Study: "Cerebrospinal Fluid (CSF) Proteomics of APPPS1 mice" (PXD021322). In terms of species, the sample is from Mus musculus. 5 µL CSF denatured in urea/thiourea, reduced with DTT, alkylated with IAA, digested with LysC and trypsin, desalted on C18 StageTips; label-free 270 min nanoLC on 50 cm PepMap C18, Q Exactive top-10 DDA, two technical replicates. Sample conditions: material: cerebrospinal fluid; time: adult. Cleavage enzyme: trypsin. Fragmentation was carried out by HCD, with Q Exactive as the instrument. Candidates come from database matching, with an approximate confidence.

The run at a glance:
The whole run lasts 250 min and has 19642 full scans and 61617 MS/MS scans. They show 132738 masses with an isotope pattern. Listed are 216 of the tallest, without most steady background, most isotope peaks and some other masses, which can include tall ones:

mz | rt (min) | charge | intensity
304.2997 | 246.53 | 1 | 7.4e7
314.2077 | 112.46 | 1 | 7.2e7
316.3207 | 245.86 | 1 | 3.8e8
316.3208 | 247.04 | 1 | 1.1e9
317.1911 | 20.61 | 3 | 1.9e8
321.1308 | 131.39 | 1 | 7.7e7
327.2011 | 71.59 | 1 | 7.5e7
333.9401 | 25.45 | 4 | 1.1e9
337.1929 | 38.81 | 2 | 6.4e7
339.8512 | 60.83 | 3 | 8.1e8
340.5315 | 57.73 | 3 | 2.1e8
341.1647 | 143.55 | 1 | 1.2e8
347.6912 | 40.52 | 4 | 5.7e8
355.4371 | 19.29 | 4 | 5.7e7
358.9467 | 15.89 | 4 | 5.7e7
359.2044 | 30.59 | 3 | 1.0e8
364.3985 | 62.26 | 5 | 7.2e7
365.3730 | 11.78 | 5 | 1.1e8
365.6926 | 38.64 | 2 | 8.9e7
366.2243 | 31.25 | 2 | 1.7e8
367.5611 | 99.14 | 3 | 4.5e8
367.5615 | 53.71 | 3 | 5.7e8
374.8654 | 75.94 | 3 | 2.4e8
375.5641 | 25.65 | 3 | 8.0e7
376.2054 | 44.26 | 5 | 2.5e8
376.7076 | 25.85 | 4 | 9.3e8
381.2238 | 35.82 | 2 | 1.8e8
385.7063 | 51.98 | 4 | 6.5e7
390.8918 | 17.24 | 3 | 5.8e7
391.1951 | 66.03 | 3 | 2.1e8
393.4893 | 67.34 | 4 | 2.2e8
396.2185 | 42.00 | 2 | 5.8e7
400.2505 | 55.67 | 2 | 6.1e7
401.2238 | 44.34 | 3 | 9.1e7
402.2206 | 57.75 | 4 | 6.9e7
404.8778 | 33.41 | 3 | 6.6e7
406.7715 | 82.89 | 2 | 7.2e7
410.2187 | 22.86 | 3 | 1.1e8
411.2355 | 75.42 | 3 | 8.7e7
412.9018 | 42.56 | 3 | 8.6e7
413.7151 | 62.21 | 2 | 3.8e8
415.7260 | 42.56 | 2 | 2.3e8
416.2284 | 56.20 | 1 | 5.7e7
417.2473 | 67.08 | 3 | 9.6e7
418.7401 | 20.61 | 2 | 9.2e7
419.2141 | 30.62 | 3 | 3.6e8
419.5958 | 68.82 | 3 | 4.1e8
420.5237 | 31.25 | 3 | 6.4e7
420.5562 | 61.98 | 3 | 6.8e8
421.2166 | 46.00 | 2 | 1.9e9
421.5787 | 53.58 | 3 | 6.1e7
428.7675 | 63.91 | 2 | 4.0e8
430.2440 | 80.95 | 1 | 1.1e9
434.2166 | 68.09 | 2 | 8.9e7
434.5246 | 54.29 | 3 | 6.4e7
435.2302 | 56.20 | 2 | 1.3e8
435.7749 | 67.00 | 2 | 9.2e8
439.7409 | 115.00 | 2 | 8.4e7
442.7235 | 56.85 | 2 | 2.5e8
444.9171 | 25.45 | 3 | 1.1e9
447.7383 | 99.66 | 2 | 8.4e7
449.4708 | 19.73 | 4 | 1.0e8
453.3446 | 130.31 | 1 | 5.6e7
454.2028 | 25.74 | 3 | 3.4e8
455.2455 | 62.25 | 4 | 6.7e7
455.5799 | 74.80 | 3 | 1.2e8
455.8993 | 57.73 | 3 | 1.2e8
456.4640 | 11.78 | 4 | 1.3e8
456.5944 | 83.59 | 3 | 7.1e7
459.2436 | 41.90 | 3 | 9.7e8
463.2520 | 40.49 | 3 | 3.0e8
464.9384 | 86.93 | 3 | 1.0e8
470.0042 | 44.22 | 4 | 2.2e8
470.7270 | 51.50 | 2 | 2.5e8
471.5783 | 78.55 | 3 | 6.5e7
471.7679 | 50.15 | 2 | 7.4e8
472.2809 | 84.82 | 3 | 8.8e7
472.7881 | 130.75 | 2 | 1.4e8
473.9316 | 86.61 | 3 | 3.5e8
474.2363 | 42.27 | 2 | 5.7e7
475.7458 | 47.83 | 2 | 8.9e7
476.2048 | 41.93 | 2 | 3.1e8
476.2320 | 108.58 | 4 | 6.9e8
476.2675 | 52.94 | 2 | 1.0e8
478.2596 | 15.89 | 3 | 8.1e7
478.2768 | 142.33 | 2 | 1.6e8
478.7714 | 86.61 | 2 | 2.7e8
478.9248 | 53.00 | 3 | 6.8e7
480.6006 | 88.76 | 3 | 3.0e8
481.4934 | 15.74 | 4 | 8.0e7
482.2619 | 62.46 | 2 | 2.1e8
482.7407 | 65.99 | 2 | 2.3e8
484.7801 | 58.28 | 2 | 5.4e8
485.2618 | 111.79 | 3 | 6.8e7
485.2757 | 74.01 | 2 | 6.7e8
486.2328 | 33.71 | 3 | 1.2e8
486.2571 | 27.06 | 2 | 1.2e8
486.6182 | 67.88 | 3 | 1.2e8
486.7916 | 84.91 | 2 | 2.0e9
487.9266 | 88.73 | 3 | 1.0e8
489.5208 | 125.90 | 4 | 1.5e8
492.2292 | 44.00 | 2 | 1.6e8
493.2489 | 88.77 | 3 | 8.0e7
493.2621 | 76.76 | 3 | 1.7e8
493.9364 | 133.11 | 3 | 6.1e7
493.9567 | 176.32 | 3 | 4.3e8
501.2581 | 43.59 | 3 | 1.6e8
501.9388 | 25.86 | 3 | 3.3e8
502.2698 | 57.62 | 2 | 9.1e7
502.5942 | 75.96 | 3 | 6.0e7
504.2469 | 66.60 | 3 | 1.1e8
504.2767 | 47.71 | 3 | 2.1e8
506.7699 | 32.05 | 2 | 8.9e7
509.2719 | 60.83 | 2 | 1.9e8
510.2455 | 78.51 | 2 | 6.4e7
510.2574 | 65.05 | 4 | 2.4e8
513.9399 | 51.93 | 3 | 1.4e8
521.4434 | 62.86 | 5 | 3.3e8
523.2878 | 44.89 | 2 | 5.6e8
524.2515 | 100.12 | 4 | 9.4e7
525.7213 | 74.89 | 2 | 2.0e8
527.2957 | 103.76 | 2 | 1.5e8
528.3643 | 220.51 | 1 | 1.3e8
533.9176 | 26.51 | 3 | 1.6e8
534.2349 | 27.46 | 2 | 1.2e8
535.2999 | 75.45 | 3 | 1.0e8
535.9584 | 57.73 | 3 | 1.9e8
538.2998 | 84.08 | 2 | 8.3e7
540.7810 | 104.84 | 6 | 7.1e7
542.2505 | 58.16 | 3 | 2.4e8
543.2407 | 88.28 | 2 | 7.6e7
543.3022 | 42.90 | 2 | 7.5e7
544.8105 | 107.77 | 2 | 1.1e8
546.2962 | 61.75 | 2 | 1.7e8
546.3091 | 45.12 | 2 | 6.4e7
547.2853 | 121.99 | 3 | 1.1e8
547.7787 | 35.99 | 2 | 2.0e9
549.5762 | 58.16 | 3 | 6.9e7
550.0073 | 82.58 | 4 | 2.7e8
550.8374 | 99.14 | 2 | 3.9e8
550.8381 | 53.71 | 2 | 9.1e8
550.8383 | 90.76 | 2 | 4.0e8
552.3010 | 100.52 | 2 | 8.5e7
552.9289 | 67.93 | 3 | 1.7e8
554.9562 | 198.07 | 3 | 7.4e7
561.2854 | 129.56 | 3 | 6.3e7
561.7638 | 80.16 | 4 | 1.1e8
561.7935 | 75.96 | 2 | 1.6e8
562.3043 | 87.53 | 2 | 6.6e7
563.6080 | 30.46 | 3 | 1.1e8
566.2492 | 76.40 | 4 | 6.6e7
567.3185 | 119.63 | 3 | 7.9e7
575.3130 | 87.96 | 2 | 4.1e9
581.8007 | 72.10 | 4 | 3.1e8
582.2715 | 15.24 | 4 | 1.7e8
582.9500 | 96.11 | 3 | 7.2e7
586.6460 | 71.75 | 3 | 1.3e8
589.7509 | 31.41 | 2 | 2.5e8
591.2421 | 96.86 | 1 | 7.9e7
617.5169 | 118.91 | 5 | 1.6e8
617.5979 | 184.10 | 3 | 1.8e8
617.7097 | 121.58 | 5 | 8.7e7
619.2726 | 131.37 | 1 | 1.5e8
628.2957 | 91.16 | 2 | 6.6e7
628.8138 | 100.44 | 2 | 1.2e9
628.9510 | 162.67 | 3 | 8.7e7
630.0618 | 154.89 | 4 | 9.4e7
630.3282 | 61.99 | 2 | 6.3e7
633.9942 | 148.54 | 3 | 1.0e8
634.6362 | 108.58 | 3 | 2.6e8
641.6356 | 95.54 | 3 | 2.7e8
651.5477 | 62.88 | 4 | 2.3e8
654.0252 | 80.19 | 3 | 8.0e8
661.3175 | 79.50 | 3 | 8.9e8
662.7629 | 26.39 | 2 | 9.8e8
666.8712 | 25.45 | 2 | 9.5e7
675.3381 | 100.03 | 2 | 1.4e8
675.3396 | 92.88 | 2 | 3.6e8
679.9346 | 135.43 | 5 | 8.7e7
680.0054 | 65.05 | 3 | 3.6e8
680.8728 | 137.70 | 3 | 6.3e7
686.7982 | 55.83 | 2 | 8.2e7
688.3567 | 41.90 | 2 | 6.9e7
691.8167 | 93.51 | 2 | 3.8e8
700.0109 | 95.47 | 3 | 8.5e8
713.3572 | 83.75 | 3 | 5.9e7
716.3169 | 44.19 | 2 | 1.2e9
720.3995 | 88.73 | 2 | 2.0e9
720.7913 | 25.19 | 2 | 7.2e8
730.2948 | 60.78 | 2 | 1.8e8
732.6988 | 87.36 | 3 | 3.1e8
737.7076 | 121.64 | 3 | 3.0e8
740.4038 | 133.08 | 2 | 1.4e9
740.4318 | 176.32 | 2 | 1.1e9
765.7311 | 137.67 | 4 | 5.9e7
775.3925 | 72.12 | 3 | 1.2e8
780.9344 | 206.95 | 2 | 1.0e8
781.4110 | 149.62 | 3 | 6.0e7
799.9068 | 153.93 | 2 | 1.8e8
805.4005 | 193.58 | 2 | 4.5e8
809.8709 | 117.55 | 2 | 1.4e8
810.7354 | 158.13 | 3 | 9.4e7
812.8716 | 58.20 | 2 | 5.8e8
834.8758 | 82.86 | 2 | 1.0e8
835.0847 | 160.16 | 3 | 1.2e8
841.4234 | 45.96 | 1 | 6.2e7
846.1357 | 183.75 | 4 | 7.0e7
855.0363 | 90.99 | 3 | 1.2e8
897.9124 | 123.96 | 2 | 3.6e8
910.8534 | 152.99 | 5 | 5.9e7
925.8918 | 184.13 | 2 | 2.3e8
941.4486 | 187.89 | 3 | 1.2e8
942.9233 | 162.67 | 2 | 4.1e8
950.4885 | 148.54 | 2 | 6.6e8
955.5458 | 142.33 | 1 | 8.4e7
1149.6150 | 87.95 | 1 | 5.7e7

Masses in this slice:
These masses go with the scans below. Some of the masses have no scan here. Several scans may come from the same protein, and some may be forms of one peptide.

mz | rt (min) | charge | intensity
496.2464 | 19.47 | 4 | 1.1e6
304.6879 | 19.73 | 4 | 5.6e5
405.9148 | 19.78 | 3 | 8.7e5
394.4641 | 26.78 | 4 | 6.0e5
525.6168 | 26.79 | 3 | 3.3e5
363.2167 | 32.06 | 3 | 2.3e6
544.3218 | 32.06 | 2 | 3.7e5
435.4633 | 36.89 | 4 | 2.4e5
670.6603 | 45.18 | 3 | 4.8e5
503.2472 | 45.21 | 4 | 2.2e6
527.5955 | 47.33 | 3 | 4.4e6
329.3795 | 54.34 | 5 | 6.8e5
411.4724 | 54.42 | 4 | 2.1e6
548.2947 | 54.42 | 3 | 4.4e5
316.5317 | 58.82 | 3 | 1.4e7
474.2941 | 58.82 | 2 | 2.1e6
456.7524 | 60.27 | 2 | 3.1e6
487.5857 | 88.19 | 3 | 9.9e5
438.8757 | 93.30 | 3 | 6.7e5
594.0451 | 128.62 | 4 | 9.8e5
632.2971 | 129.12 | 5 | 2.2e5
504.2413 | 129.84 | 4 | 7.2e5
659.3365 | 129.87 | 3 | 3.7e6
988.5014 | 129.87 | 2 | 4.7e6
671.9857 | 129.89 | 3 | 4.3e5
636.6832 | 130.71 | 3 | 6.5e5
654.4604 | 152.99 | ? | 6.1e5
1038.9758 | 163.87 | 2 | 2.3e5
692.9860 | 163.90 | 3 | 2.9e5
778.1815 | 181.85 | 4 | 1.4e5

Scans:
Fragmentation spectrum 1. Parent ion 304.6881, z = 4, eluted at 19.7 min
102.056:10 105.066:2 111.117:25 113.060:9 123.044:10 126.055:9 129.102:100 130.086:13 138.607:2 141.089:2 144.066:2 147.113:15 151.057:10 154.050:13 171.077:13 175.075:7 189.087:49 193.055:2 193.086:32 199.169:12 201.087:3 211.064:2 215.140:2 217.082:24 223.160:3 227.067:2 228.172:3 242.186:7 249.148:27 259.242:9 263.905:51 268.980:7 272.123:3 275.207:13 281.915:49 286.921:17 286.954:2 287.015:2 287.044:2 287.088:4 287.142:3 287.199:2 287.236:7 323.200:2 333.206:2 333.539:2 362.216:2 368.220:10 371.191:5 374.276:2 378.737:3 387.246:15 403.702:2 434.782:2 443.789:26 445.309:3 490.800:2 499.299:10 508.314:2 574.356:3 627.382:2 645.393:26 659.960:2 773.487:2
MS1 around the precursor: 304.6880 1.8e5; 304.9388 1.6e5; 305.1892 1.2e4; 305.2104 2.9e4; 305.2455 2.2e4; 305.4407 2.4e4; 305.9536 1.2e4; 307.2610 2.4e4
Best match: ISELKAEAVKK 0.99
From: Insulin-like growth factor-binding protein 5 (Igfbp5, Q07079)
Ions assigned:
imm(E) 102.056
y1-H2O 129.102
y1-NH3 130.086
y1 147.113
y4 2+ 223.160
int. AEA 272.123
y2 275.207
y6 2+ 323.200
y10 3+ 368.220
int. AEAV 371.191
y3 374.276
y7-NH3 2+ 378.737
y7 2+ 387.246
y8-H2O 2+ 434.782
y8 2+ 443.789
y4 445.309
y9 2+ 508.314
y5 574.356
y6-H2O 627.382
y6 645.393
y7 773.487

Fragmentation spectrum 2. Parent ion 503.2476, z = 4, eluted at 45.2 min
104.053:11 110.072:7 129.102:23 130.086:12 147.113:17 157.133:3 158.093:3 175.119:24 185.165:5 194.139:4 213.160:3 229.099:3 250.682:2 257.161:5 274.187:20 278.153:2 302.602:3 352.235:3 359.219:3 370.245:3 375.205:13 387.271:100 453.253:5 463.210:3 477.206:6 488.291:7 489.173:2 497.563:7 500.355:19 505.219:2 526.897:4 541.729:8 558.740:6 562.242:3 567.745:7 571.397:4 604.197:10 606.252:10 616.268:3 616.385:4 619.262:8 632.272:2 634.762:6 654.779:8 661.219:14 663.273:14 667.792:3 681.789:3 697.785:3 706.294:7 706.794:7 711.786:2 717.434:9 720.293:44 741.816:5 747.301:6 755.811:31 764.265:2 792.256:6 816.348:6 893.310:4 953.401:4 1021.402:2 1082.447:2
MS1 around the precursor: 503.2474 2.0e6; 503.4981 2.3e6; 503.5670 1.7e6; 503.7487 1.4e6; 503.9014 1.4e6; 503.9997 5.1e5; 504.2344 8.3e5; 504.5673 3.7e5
Best match: SDAREGAEHEEGGNAILVR 0.99
From: Peptidyl-glycine alpha-amidating monooxygenase (Pam, P97467)
Ions assigned:
imm(H) 110.072
y1-NH3 158.093
y1 175.119
int. LV-CO 185.165
y3 2+ 194.139
int. LV 213.160
y4 2+ 250.682
y2-NH3 257.161
y2 274.187
y3-NH3 370.245
y3 387.271
b9 2+ 477.206
y4 500.355
b10 2+ 541.729
y5 571.397
b11 2+ 606.252
b6 616.268
b12 2+ 634.762
b13 2+ 663.273
b14-NH3 2+ 711.786
b14 2+ 720.293
b15-NH3 2+ 747.301
b15 2+ 755.811
b8 816.348
b9 953.401
b10 1082.447

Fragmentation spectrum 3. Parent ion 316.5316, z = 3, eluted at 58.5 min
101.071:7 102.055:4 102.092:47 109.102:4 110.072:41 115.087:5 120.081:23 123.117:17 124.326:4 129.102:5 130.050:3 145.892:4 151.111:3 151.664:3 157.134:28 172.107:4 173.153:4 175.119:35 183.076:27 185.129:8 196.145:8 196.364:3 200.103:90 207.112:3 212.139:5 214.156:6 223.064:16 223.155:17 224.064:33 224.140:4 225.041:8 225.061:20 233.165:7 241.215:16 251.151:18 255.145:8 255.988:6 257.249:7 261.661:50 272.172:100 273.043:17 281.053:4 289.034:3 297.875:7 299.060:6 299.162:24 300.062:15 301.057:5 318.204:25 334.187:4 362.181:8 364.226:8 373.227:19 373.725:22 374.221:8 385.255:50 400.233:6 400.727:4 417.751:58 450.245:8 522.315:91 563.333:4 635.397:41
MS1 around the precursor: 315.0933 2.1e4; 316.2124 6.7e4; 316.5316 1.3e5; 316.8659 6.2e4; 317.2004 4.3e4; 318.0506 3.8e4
Best match: LAQIHIPR 0.99
From: Alpha-1-antitrypsin 1-5 (Serpina1e, Q00898)
Ions assigned:
imm(Q) 101.071
imm(H) 110.072
a2 157.134
int. AQ-CO 172.107
y1 175.119
b2 185.129
int. AQ 200.103
int. IH-CO 223.155
int. IH 251.151
y2-NH3 255.145
y4 2+ 261.661
y2 272.172
y5 2+ 318.204
y3 385.255
y7 2+ 417.751
int. AQIH 450.245
y4 522.315
b5 563.333
y5 635.397

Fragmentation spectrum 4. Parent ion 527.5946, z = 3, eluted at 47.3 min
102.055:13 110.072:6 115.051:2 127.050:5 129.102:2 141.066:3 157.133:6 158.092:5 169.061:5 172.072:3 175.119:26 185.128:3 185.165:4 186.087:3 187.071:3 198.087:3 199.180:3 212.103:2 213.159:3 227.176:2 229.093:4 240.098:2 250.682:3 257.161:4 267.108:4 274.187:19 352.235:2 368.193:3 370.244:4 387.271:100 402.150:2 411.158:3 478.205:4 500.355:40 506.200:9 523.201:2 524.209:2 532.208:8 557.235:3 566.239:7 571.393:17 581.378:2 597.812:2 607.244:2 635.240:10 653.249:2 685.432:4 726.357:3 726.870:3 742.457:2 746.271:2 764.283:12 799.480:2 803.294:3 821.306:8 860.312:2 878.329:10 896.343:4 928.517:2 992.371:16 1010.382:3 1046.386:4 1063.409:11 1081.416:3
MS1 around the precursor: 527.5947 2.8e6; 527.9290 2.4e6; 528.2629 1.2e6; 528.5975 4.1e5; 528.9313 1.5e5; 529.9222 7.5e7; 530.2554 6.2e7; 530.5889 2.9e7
Compared with scan 2, this peptide measures about 429.20 Da lighter. Shared peaks include that scan's y1, y2, y3, y4, y4 2+ and y5. Moved by the same mass: scan 2's b6 to 187.071 (b2 here), b9 to 524.209 (b5 here), b10 to 653.249 (b6 here).
Best match: EGAEHEEGGNAILVR 0.99
From: Peptidyl-glycine alpha-amidating monooxygenase (Pam, P97467)
Ions assigned:
a1 102.055
imm(H) 110.072
int. GG 115.051
int. AI-CO 157.133
y1-NH3 158.092
b2-H2O 169.061
int. GN 172.072
y1 175.119
int. AI 185.128
int. LV-CO 185.165
int. NA 186.087
b2 187.071
int. IL-CO 199.180
int. LV 213.159
int. IL 227.176
int. GGN 229.093
b3-H2O 240.098
y4 2+ 250.682
y2-NH3 257.161
int. EH 267.108
y2 274.187
y3-NH3 370.244
y3 387.271
b8-H2O 2+ 411.158
y4 500.355
b5-H2O 506.200
b5 524.209
b11-H2O 2+ 532.208
y5 571.393
y11 2+ 597.812
b6-H2O 635.240
b6 653.249
y6 685.432
y14 2+ 726.357
y7 742.457
b7-H2O 764.283
y8 799.480
b8-H2O 821.306
b9-H2O 878.329
b9 896.343
y9 928.517
b10-H2O 992.371
b10 1010.382
b11-H2O 1063.409
b11 1081.416

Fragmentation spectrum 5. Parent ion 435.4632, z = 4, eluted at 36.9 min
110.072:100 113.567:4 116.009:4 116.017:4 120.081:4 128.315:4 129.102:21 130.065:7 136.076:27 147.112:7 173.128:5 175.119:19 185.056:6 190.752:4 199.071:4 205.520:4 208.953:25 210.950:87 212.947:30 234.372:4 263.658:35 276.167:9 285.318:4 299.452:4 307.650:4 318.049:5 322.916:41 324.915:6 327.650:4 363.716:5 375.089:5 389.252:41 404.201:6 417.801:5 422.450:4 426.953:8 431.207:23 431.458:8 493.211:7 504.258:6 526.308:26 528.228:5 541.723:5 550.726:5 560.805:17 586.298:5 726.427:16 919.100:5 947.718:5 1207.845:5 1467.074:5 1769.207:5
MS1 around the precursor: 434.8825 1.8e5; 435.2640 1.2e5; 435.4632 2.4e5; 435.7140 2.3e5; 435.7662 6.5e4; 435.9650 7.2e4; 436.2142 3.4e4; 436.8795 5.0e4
Best match: DNHKDC[Carbamidomethyl]SGVSLHLTR 0.90
From: Peptidyl-glycine alpha-amidating monooxygenase (Pam, P97467)
Ions assigned:
imm(H) 110.072
y1 175.119
y4 2+ 263.658
y2 276.167
y6 2+ 363.716
y3 389.252
p-NH3 4+ 431.207
p-NH3 4+ isotope 431.458
y4 526.308
b10-H2O 2+ 541.723
b10 2+ 550.726
y6 726.427

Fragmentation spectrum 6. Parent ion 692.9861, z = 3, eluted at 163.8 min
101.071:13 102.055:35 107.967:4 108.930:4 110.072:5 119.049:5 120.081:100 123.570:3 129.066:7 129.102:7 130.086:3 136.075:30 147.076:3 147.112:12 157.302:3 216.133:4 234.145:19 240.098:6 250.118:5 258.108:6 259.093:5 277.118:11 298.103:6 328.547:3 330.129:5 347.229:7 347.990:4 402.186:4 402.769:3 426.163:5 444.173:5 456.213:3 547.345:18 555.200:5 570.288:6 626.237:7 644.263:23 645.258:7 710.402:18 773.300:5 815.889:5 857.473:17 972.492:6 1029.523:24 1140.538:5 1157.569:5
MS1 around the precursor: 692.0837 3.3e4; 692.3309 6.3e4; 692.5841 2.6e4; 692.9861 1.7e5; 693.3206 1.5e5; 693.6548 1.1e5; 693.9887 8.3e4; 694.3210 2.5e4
Best match: QGEEEAFEQGDFYSLLSK 0.98
From: Peptidyl-glycine alpha-amidating monooxygenase (Pam, P97467)
Ions assigned:
a1 101.071
imm(E) 102.055
imm(F) 120.081
y1-H2O 129.102
y1-NH3 130.086
imm(Y) 136.075
y1 147.112
y2-H2O 216.133
y2 234.145
int. EQ-H2O 240.098
int. EQ 258.108
int. EE 259.093
int. FE 277.118
b3-NH3 298.103
int. EEA 330.129
y3 347.229
b4-H2O 426.163
b4 444.173
y5 547.345
b5-H2O 555.200
y10-H2O 2+ 570.288
b6-H2O 626.237
b6 644.263
y6 710.402
b7-H2O 773.300
y7 857.473
y8 972.492
y9 1029.523
y10-NH3 1140.538
y10 1157.569

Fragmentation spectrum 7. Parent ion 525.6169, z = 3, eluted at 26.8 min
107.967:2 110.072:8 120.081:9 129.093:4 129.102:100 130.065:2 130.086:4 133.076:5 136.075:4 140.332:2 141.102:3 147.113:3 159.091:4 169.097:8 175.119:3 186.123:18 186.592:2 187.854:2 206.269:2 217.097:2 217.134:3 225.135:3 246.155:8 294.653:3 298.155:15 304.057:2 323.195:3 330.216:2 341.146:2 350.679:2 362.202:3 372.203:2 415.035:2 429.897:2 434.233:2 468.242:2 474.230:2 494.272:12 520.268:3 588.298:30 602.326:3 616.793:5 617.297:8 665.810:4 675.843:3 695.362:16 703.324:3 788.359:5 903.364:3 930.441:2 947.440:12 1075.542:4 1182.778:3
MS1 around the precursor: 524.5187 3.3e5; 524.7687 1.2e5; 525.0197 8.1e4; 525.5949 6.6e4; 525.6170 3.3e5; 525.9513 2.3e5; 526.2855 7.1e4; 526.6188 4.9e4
Best match: GKWKKPFDPENTK 0.99
From: Alpha-1-antitrypsin 1-5 (Serpina1e, Q00898)
Ions assigned:
imm(F) 120.081
y1-H2O 129.102
y1-NH3 130.086
y1 147.113
imm(W) 159.091
b2-NH3 169.097
b2 186.123
y5 2+ 294.653
int. PEN 341.146
y3 362.202
b3 372.203
y8 2+ 474.230
b8 2+ 494.272
y5 588.298
y10 2+ 602.326
y11 2+ 695.362
y6 703.324
y8 947.440
y9 1075.542

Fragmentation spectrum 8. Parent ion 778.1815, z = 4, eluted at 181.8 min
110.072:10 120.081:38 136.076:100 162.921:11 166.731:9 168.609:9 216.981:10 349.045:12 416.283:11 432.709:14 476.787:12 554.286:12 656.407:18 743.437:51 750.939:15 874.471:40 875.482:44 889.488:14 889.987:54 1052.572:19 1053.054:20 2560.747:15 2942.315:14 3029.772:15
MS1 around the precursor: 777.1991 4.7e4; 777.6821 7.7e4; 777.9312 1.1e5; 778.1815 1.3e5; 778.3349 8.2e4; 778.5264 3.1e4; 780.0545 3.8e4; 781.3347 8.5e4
Best match: LAQIHIPRLSISGNYNLETLMSPLGITR as its M+2 isotope 0.55; LAQIHIPRLSISGNYN[Deamidated]LETLMSPLGITR as its M+1 isotope 0.05
From: Alpha-1-antitrypsin 1-5 (Serpina1e, Q00898), if the peptide is right
Ions assigned (best match):
imm(H) 110.072
imm(Y) 136.076
y6 656.407
y7 743.437
b14 2+ 750.939
y8 874.471
y8 isotope 875.482
b16 2+ 889.488
b16 2+ isotope 889.987
b19-NH3 2+ 1052.572

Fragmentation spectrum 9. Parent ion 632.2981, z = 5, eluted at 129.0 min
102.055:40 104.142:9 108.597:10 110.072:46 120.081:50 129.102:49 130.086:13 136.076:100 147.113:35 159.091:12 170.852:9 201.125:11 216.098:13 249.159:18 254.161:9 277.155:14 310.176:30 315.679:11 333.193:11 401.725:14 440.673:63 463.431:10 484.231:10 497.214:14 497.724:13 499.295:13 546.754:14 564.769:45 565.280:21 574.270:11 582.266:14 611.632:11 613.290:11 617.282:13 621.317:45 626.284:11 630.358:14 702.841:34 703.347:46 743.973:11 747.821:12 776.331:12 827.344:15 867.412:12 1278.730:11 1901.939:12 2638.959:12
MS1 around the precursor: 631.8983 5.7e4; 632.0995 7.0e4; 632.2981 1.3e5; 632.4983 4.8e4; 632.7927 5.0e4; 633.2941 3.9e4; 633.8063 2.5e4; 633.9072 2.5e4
Best match: HFDMPHDIVASEDGTVYIGDAHTNTVWK as its M+2 isotope 0.90
From: Peptidyl-glycine alpha-amidating monooxygenase (Pam, P97467)
Ions assigned:
imm(E) 102.055
imm(H) 110.072
imm(F) 120.081
y1-H2O 129.102
y1-NH3 130.086
imm(Y) 136.076
y1 147.113
imm(W) 159.091
int. TV 201.125
int. TN 216.098
int. YI-CO 249.159
int. YI 277.155
y2 333.193
b7 2+ 440.673
b8 2+ 497.214
b9 2+ 546.754
y10 2+ 564.769
b10 2+ 582.266
y11 2+ 621.317
y12 2+ 702.841
y12 2+ isotope 703.347
b13 2+ 747.821
b14 2+ 776.331

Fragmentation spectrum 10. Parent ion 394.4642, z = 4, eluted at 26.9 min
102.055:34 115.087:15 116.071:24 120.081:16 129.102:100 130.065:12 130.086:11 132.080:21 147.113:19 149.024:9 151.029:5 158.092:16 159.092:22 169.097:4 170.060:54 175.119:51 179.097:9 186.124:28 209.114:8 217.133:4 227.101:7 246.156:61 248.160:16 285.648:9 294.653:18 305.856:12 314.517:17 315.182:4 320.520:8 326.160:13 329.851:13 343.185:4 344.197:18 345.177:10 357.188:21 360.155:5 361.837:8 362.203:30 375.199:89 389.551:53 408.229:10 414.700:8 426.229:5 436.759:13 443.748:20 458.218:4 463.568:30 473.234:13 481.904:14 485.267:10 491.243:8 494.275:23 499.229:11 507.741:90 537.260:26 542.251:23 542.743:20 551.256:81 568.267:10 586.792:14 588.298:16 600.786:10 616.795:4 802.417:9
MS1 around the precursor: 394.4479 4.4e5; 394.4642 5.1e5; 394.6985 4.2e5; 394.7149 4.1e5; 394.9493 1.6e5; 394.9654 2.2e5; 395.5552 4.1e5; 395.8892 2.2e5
Same neutral mass as scan 7, in a different charge state and at about the same time. Recurring here: that scan's b2, b8 2+, y1, y3, y5 and y5 2+.
Best match: GKWKKPFDPENTK 0.99
From: Alpha-1-antitrypsin 1-5 (Serpina1e, Q00898)
Ions assigned:
imm(E) 102.055
y2-NH3 2+ 116.071
imm(F) 120.081
y1-H2O 129.102
y1-NH3 130.086
y1 147.113
imm(W) 159.092
b2-NH3 169.097
b2 186.124
y2 248.160
y5-H2O 2+ 285.648
y5 2+ 294.653
b8 3+ 329.851
y3-H2O 344.197
y3-NH3 345.177
int. PFD 360.155
y3 362.203
b7 2+ 436.759
y4-H2O 473.234
b8-H2O 2+ 485.267
y4 491.243
b8 2+ 494.275
y5 588.298

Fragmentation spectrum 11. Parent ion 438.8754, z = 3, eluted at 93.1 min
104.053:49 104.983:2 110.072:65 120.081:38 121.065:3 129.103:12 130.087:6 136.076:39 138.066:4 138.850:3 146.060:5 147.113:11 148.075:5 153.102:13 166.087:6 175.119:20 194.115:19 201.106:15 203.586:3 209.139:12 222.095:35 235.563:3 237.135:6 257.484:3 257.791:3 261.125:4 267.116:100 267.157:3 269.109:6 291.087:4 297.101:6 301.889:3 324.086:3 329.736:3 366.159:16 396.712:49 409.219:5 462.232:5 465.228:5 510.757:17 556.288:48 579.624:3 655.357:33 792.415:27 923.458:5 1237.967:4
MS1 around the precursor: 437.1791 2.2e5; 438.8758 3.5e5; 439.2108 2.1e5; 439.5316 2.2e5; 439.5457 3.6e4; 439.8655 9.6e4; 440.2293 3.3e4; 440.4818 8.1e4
Best match: MYPMHVFAYR 0.99
From: Peptidyl-glycine alpha-amidating monooxygenase (Pam, P97467)
Ions assigned:
imm(M) 104.053
imm(H) 110.072
imm(F) 120.081
imm(Y) 136.076
y1 175.119
int. HV-CO 209.139
int. HV 237.135
int. YP 261.125
a2 267.116
int. MH 269.109
int. PMH 366.159
y6 2+ 396.712
y3 409.219
y7 2+ 462.232
int. PMHV 465.228
y8 2+ 510.757
y4 556.288
y5 655.357
y6 792.415
y7 923.458

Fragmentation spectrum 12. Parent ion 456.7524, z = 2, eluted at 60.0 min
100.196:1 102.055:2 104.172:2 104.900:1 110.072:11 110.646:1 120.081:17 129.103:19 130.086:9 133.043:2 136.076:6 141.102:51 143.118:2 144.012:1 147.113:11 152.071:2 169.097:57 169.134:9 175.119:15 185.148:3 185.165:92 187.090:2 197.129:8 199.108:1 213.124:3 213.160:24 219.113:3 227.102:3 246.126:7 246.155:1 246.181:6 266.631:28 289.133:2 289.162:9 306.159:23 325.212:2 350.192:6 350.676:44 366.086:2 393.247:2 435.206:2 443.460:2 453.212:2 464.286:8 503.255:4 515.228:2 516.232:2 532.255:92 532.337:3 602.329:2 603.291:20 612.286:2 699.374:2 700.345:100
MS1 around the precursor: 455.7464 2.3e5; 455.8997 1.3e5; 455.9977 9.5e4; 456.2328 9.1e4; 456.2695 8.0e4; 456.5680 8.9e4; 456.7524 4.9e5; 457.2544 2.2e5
Best match: VIPAPEMR 0.99
From: Insulin-like growth factor-binding protein 5 (Igfbp5, Q07079)
Ions assigned:
imm(E) 102.055
int. PA-CO 141.102
int. PA 169.097
y1 175.119
a2 185.165
int. PE-CO 199.108
b2 213.160
int. PE 227.102
y4 2+ 266.631
y2-NH3 289.133
y2 306.159
y6 2+ 350.676
y3 435.206
y4-NH3 515.228
y4 532.255
y5 603.291
y6 700.345

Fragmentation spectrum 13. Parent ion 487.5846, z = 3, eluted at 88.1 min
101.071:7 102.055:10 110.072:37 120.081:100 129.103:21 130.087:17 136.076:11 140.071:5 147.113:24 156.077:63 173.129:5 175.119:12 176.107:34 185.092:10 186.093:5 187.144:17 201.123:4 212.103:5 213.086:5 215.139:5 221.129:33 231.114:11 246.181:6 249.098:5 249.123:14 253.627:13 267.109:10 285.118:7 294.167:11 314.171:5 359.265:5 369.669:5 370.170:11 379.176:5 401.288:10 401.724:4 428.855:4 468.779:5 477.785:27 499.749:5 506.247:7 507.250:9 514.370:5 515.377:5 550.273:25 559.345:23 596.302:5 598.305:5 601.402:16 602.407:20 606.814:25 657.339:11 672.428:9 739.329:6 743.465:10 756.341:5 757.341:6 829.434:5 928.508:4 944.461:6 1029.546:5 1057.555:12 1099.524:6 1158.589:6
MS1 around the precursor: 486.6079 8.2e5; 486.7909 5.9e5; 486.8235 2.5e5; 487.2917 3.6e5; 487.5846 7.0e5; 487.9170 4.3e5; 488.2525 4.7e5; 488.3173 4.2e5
Best match: FTLTESRLEVEH 0.99
From: Peptidyl-glycine alpha-amidating monooxygenase (Pam, P97467)
Ions assigned:
imm(E) 102.055
imm(H) 110.072
imm(F) 120.081
y1 156.077
int. TL-CO 187.144
int. TL 215.139
a2 221.129
b2-H2O 231.114
b2 249.123
y2-H2O 267.109
y2 285.118
y8 2+ 499.749
y9 2+ 550.273
y10-NH3 2+ 598.305
y10 2+ 606.814
y11 2+ 657.339

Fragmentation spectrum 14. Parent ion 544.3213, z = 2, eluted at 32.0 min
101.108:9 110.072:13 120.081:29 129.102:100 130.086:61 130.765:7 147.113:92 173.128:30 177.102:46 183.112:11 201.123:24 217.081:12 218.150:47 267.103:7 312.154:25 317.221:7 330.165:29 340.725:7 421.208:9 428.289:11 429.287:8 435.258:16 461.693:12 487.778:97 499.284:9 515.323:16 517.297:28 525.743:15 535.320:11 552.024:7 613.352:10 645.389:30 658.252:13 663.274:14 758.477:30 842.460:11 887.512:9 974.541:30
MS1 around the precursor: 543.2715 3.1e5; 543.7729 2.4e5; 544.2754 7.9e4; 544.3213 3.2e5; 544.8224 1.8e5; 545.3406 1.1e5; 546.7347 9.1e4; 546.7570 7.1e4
Relative to scan 1, the neutral mass is about 128.10 Da lighter. Shared peaks include scan 1's y1. Shifted by that mass: scan 1's y4 to 317.221 (y3 here), y6 to 517.297 (y5 here), y7 to 645.389 (y6 here).
Best match: ISELKAEAVK 0.99
From: Insulin-like growth factor-binding protein 5 (Igfbp5, Q07079)
Ions assigned:
imm(K) 101.108
y1-H2O 129.102
y1-NH3 130.086
y1 147.113
a2 173.128
b2-H2O 183.112
b2 201.123
int. SE 217.081
b3-H2O 312.154
y3 317.221
b3 330.165
y8-H2O 2+ 435.258
y9 2+ 487.778
y5-H2O 499.284
y5 517.297
p-H2O 2+ 535.320
y6 645.389
y7 758.477
b8 842.460
y8 887.512
y9 974.541

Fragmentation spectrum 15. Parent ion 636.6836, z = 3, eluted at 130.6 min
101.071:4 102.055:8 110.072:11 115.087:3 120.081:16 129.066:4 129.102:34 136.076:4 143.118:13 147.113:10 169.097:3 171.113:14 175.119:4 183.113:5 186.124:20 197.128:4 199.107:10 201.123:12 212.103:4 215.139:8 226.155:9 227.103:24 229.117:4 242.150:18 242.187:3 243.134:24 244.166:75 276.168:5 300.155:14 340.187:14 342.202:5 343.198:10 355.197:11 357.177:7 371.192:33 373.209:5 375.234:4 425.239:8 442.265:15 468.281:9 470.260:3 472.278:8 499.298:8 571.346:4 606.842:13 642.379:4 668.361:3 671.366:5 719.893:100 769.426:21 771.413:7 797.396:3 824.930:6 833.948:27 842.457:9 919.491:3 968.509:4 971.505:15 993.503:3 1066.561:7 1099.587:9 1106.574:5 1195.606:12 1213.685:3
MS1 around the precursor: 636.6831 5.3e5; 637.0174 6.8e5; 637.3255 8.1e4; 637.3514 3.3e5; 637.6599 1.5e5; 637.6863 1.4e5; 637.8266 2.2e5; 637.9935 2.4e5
Best match: AGIEVPEIKEAEAVVEPK 0.99
From: Peptidyl-glycine alpha-amidating monooxygenase (Pam, P97467)
Ions assigned:
a2 101.071
imm(E) 102.055
b2 129.066
y1-H2O 129.102
int. GI-CO 143.118
y1 147.113
int. GI 171.113
int. VP 197.128
int. PE-CO 199.107
int. EV-CO 201.123
int. IE-CO 215.139
y2-H2O 226.155
int. PE 227.103
int. EV 229.117
b3 242.150
int. IK 242.187
int. IE 243.134
y2 244.166
int. GIE 300.155
int. PEI 340.187
int. IEV 342.202
a4 343.198
y3-H2O 355.197
b4 371.192
y3 373.209
int. VVEP 425.239
a5 442.265
int. PEIK 468.281
b5 470.260
y4 472.278
y5 571.346
y11 2+ 606.842
y6 642.379
int. PEIKEA 668.361
y12 2+ 671.366
y13 2+ 719.893
y14 2+ 769.426
y15 2+ 833.948
y8 842.457
y9 971.505
y10 1099.587

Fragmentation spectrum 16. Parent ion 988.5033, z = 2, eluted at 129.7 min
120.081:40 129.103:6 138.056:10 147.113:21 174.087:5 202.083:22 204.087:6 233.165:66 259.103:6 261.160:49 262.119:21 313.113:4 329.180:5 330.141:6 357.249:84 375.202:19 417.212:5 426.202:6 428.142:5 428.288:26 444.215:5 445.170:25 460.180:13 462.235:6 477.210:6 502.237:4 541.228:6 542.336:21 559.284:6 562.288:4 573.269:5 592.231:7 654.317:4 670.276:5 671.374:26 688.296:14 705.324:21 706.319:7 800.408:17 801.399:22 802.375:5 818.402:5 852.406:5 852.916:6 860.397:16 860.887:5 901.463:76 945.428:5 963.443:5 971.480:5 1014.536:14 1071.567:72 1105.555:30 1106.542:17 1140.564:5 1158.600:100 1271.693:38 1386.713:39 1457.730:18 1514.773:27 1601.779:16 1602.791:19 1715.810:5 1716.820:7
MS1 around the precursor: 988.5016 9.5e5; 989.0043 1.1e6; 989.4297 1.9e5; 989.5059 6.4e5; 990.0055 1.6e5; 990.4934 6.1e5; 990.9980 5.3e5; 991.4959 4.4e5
Best match: IFNSGADLSGITEENAPLK 0.99
From: Alpha-1-antitrypsin 1-5 (Serpina1e, Q00898)
Ions assigned:
imm(F) 120.081
y1-H2O 129.103
y1 147.113
int. NS-CO 174.087
int. NS 202.083
a2 233.165
int. NSG 259.103
b2 261.160
int. FN 262.119
int. NSGA 330.141
y3 357.249
b3 375.202
y4 428.288
b4 462.235
b5-NH3 502.237
y5 542.336
b6-NH3 573.269
y6 671.374
b7-NH3 688.296
b7 705.324
y7 800.408
y16 2+ 801.399
b8 818.402
y8 901.463
b10-NH3 945.428
y9 1014.536
y10 1071.567
y11 1158.600
y12 1271.693
y13 1386.713
y14 1457.730
y15 1514.773
y16 1601.779
y16 isotope 1602.791
y17 1715.810
b17 1716.820

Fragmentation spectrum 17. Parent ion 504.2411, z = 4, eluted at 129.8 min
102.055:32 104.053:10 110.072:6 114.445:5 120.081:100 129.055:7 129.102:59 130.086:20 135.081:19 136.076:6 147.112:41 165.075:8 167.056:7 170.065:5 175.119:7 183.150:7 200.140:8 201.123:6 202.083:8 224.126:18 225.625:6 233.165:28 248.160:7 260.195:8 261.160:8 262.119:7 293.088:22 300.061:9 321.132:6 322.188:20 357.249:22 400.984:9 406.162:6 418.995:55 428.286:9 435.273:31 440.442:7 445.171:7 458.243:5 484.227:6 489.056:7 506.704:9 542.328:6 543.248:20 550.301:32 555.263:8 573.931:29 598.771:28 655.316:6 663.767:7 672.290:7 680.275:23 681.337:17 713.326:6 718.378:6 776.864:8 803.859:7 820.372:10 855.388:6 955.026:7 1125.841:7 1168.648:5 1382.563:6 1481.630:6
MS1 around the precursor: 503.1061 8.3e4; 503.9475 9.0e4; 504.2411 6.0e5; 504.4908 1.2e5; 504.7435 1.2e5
Against scan 16, this peptide measures about 37.94 Da heavier. The peaks in common include that scan's b2, y1, y3, y4 and y5. Shifted by that mass, divided by the ion's charge: that scan's y16 2+ to 820.372.
Best match: IFNSGADLSGITEENAPLK and a calcium ion in place of two protons (+37.947 Da), position not fixed by the fragments 0.90
From: Alpha-1-antitrypsin 1-5 (Serpina1e, Q00898)
Ions assigned:
imm(E) 102.055
imm(F) 120.081
y1-H2O 129.102
y1-NH3 130.086
y1 147.112
a2 233.165
y2 260.195
b2 261.160
y3 357.249
y4 428.286
y5 542.328
y10 2+ 555.263
y11 2+ 598.771
y12 2+ 655.316
y15 2+ 776.864
y16 2+ 820.372

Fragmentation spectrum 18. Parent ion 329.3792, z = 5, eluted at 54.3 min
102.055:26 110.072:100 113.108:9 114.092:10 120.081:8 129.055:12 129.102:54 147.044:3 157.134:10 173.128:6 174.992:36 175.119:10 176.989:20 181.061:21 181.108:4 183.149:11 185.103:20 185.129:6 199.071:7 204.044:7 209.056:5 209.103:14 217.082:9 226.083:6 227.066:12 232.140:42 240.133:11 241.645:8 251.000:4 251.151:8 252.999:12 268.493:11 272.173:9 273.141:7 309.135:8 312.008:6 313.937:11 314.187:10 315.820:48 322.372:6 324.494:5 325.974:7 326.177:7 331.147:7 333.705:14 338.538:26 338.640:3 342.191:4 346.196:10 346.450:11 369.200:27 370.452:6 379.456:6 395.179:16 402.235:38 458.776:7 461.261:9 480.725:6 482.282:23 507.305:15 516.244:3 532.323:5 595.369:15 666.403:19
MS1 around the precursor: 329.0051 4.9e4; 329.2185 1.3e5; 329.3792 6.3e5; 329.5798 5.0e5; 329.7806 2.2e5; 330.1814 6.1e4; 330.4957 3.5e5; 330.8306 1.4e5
Best match: QDEEKPLHALLHGR 0.99
From: Insulin-like growth factor-binding protein 5 (Igfbp5, Q07079)
Ions assigned:
imm(E) 102.055
imm(H) 110.072
int. AL-CO 157.134
y1 175.119
int. HA-CO 181.108
y3 2+ 185.103
int. AL 185.129
int. HA 209.103
b2-H2O 226.083
b2-NH3 227.066
y2 232.140
y4 2+ 241.645
int. LH 251.151
y7 3+ 268.493
p-NH3 5+ 325.974
p-NH3 5+ isotope 326.177
y6 2+ 333.705
y9 3+ 338.538
y3 369.200
y7 2+ 402.235
y8 2+ 458.776
b8-NH3 2+ 480.725
y4 482.282
y9 2+ 507.305
b9-NH3 2+ 516.244
int. PLHAL 532.323
y5 595.369
y6 666.403

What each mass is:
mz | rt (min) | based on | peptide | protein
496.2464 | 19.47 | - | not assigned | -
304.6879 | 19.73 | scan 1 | ISELKAEAVKK | Igfbp5
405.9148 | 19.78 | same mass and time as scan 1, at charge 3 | ISELKAEAVKK | Igfbp5
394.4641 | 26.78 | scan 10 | GKWKKPFDPENTK | Serpina1e
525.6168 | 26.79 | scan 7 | GKWKKPFDPENTK | Serpina1e
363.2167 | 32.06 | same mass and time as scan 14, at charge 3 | ISELKAEAVK | Igfbp5
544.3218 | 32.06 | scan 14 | ISELKAEAVK | Igfbp5
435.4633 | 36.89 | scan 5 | DNHKDC[Carbamidomethyl]SGVSLHLTR | Pam
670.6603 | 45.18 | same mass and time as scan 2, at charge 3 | SDAREGAEHEEGGNAILVR | Pam
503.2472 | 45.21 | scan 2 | SDAREGAEHEEGGNAILVR | Pam
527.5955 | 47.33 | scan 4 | EGAEHEEGGNAILVR | Pam
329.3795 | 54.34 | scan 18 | QDEEKPLHALLHGR | Igfbp5
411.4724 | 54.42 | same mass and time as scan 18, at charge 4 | QDEEKPLHALLHGR | Igfbp5
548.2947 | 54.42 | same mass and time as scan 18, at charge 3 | QDEEKPLHALLHGR | Igfbp5
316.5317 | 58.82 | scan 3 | LAQIHIPR | Serpina1e
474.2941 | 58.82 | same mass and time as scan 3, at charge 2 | LAQIHIPR | Serpina1e
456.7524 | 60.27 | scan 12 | VIPAPEMR | Igfbp5
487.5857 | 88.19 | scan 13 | FTLTESRLEVEH | Pam
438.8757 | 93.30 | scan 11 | MYPMHVFAYR | Pam
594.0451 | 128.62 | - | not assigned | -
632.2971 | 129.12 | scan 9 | HFDMPHDIVASEDGTVYIGDAHTNTVWK as its M+2 isotope | Pam
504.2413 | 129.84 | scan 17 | IFNSGADLSGITEENAPLK with a calcium ion in place of two protons (+37.947 Da) (unlocalised) | Serpina1e
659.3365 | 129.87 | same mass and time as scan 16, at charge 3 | IFNSGADLSGITEENAPLK | Serpina1e
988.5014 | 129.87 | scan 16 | IFNSGADLSGITEENAPLK | Serpina1e
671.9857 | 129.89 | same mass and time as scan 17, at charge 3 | IFNSGADLSGITEENAPLK, carrying a calcium ion in place of two protons (+37.947 Da) at an undetermined site | Serpina1e
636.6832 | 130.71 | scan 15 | AGIEVPEIKEAEAVVEPK | Pam
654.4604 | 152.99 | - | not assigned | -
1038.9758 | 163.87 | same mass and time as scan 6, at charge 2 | QGEEEAFEQGDFYSLLSK | Pam
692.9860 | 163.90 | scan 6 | QGEEEAFEQGDFYSLLSK | Pam
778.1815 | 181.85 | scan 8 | LAQIHIPRLSISGNYNLETLMSPLGITR as its M+2 isotope (uncertain) | Serpina1e, if the peptide is right

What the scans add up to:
- Scans 1, 12, 14 and 18: 4 peptides of Insulin-like growth factor-binding protein 5 (Igfbp5, Q07079). These scans cover residues 83-96, 143-153 and 176-183 of its 271 residues.
- Scans 2, 4, 5, 6, 9, 11, 13 and 15: 8 peptides of Peptidyl-glycine alpha-amidating monooxygenase (Pam, P97467). These scans cover residues 180-194, 230-239, 383-400, 442-460, 781-820 and 826-843 of its 979 residues.
- Scans 3, 7, 10, 16 and 17: 3 peptides of Alpha-1-antitrypsin 1-5 (Serpina1e, Q00898). These scans cover residues 210-222, 301-308 and 329-347 of its 413 residues. Scan 8 may belong here too.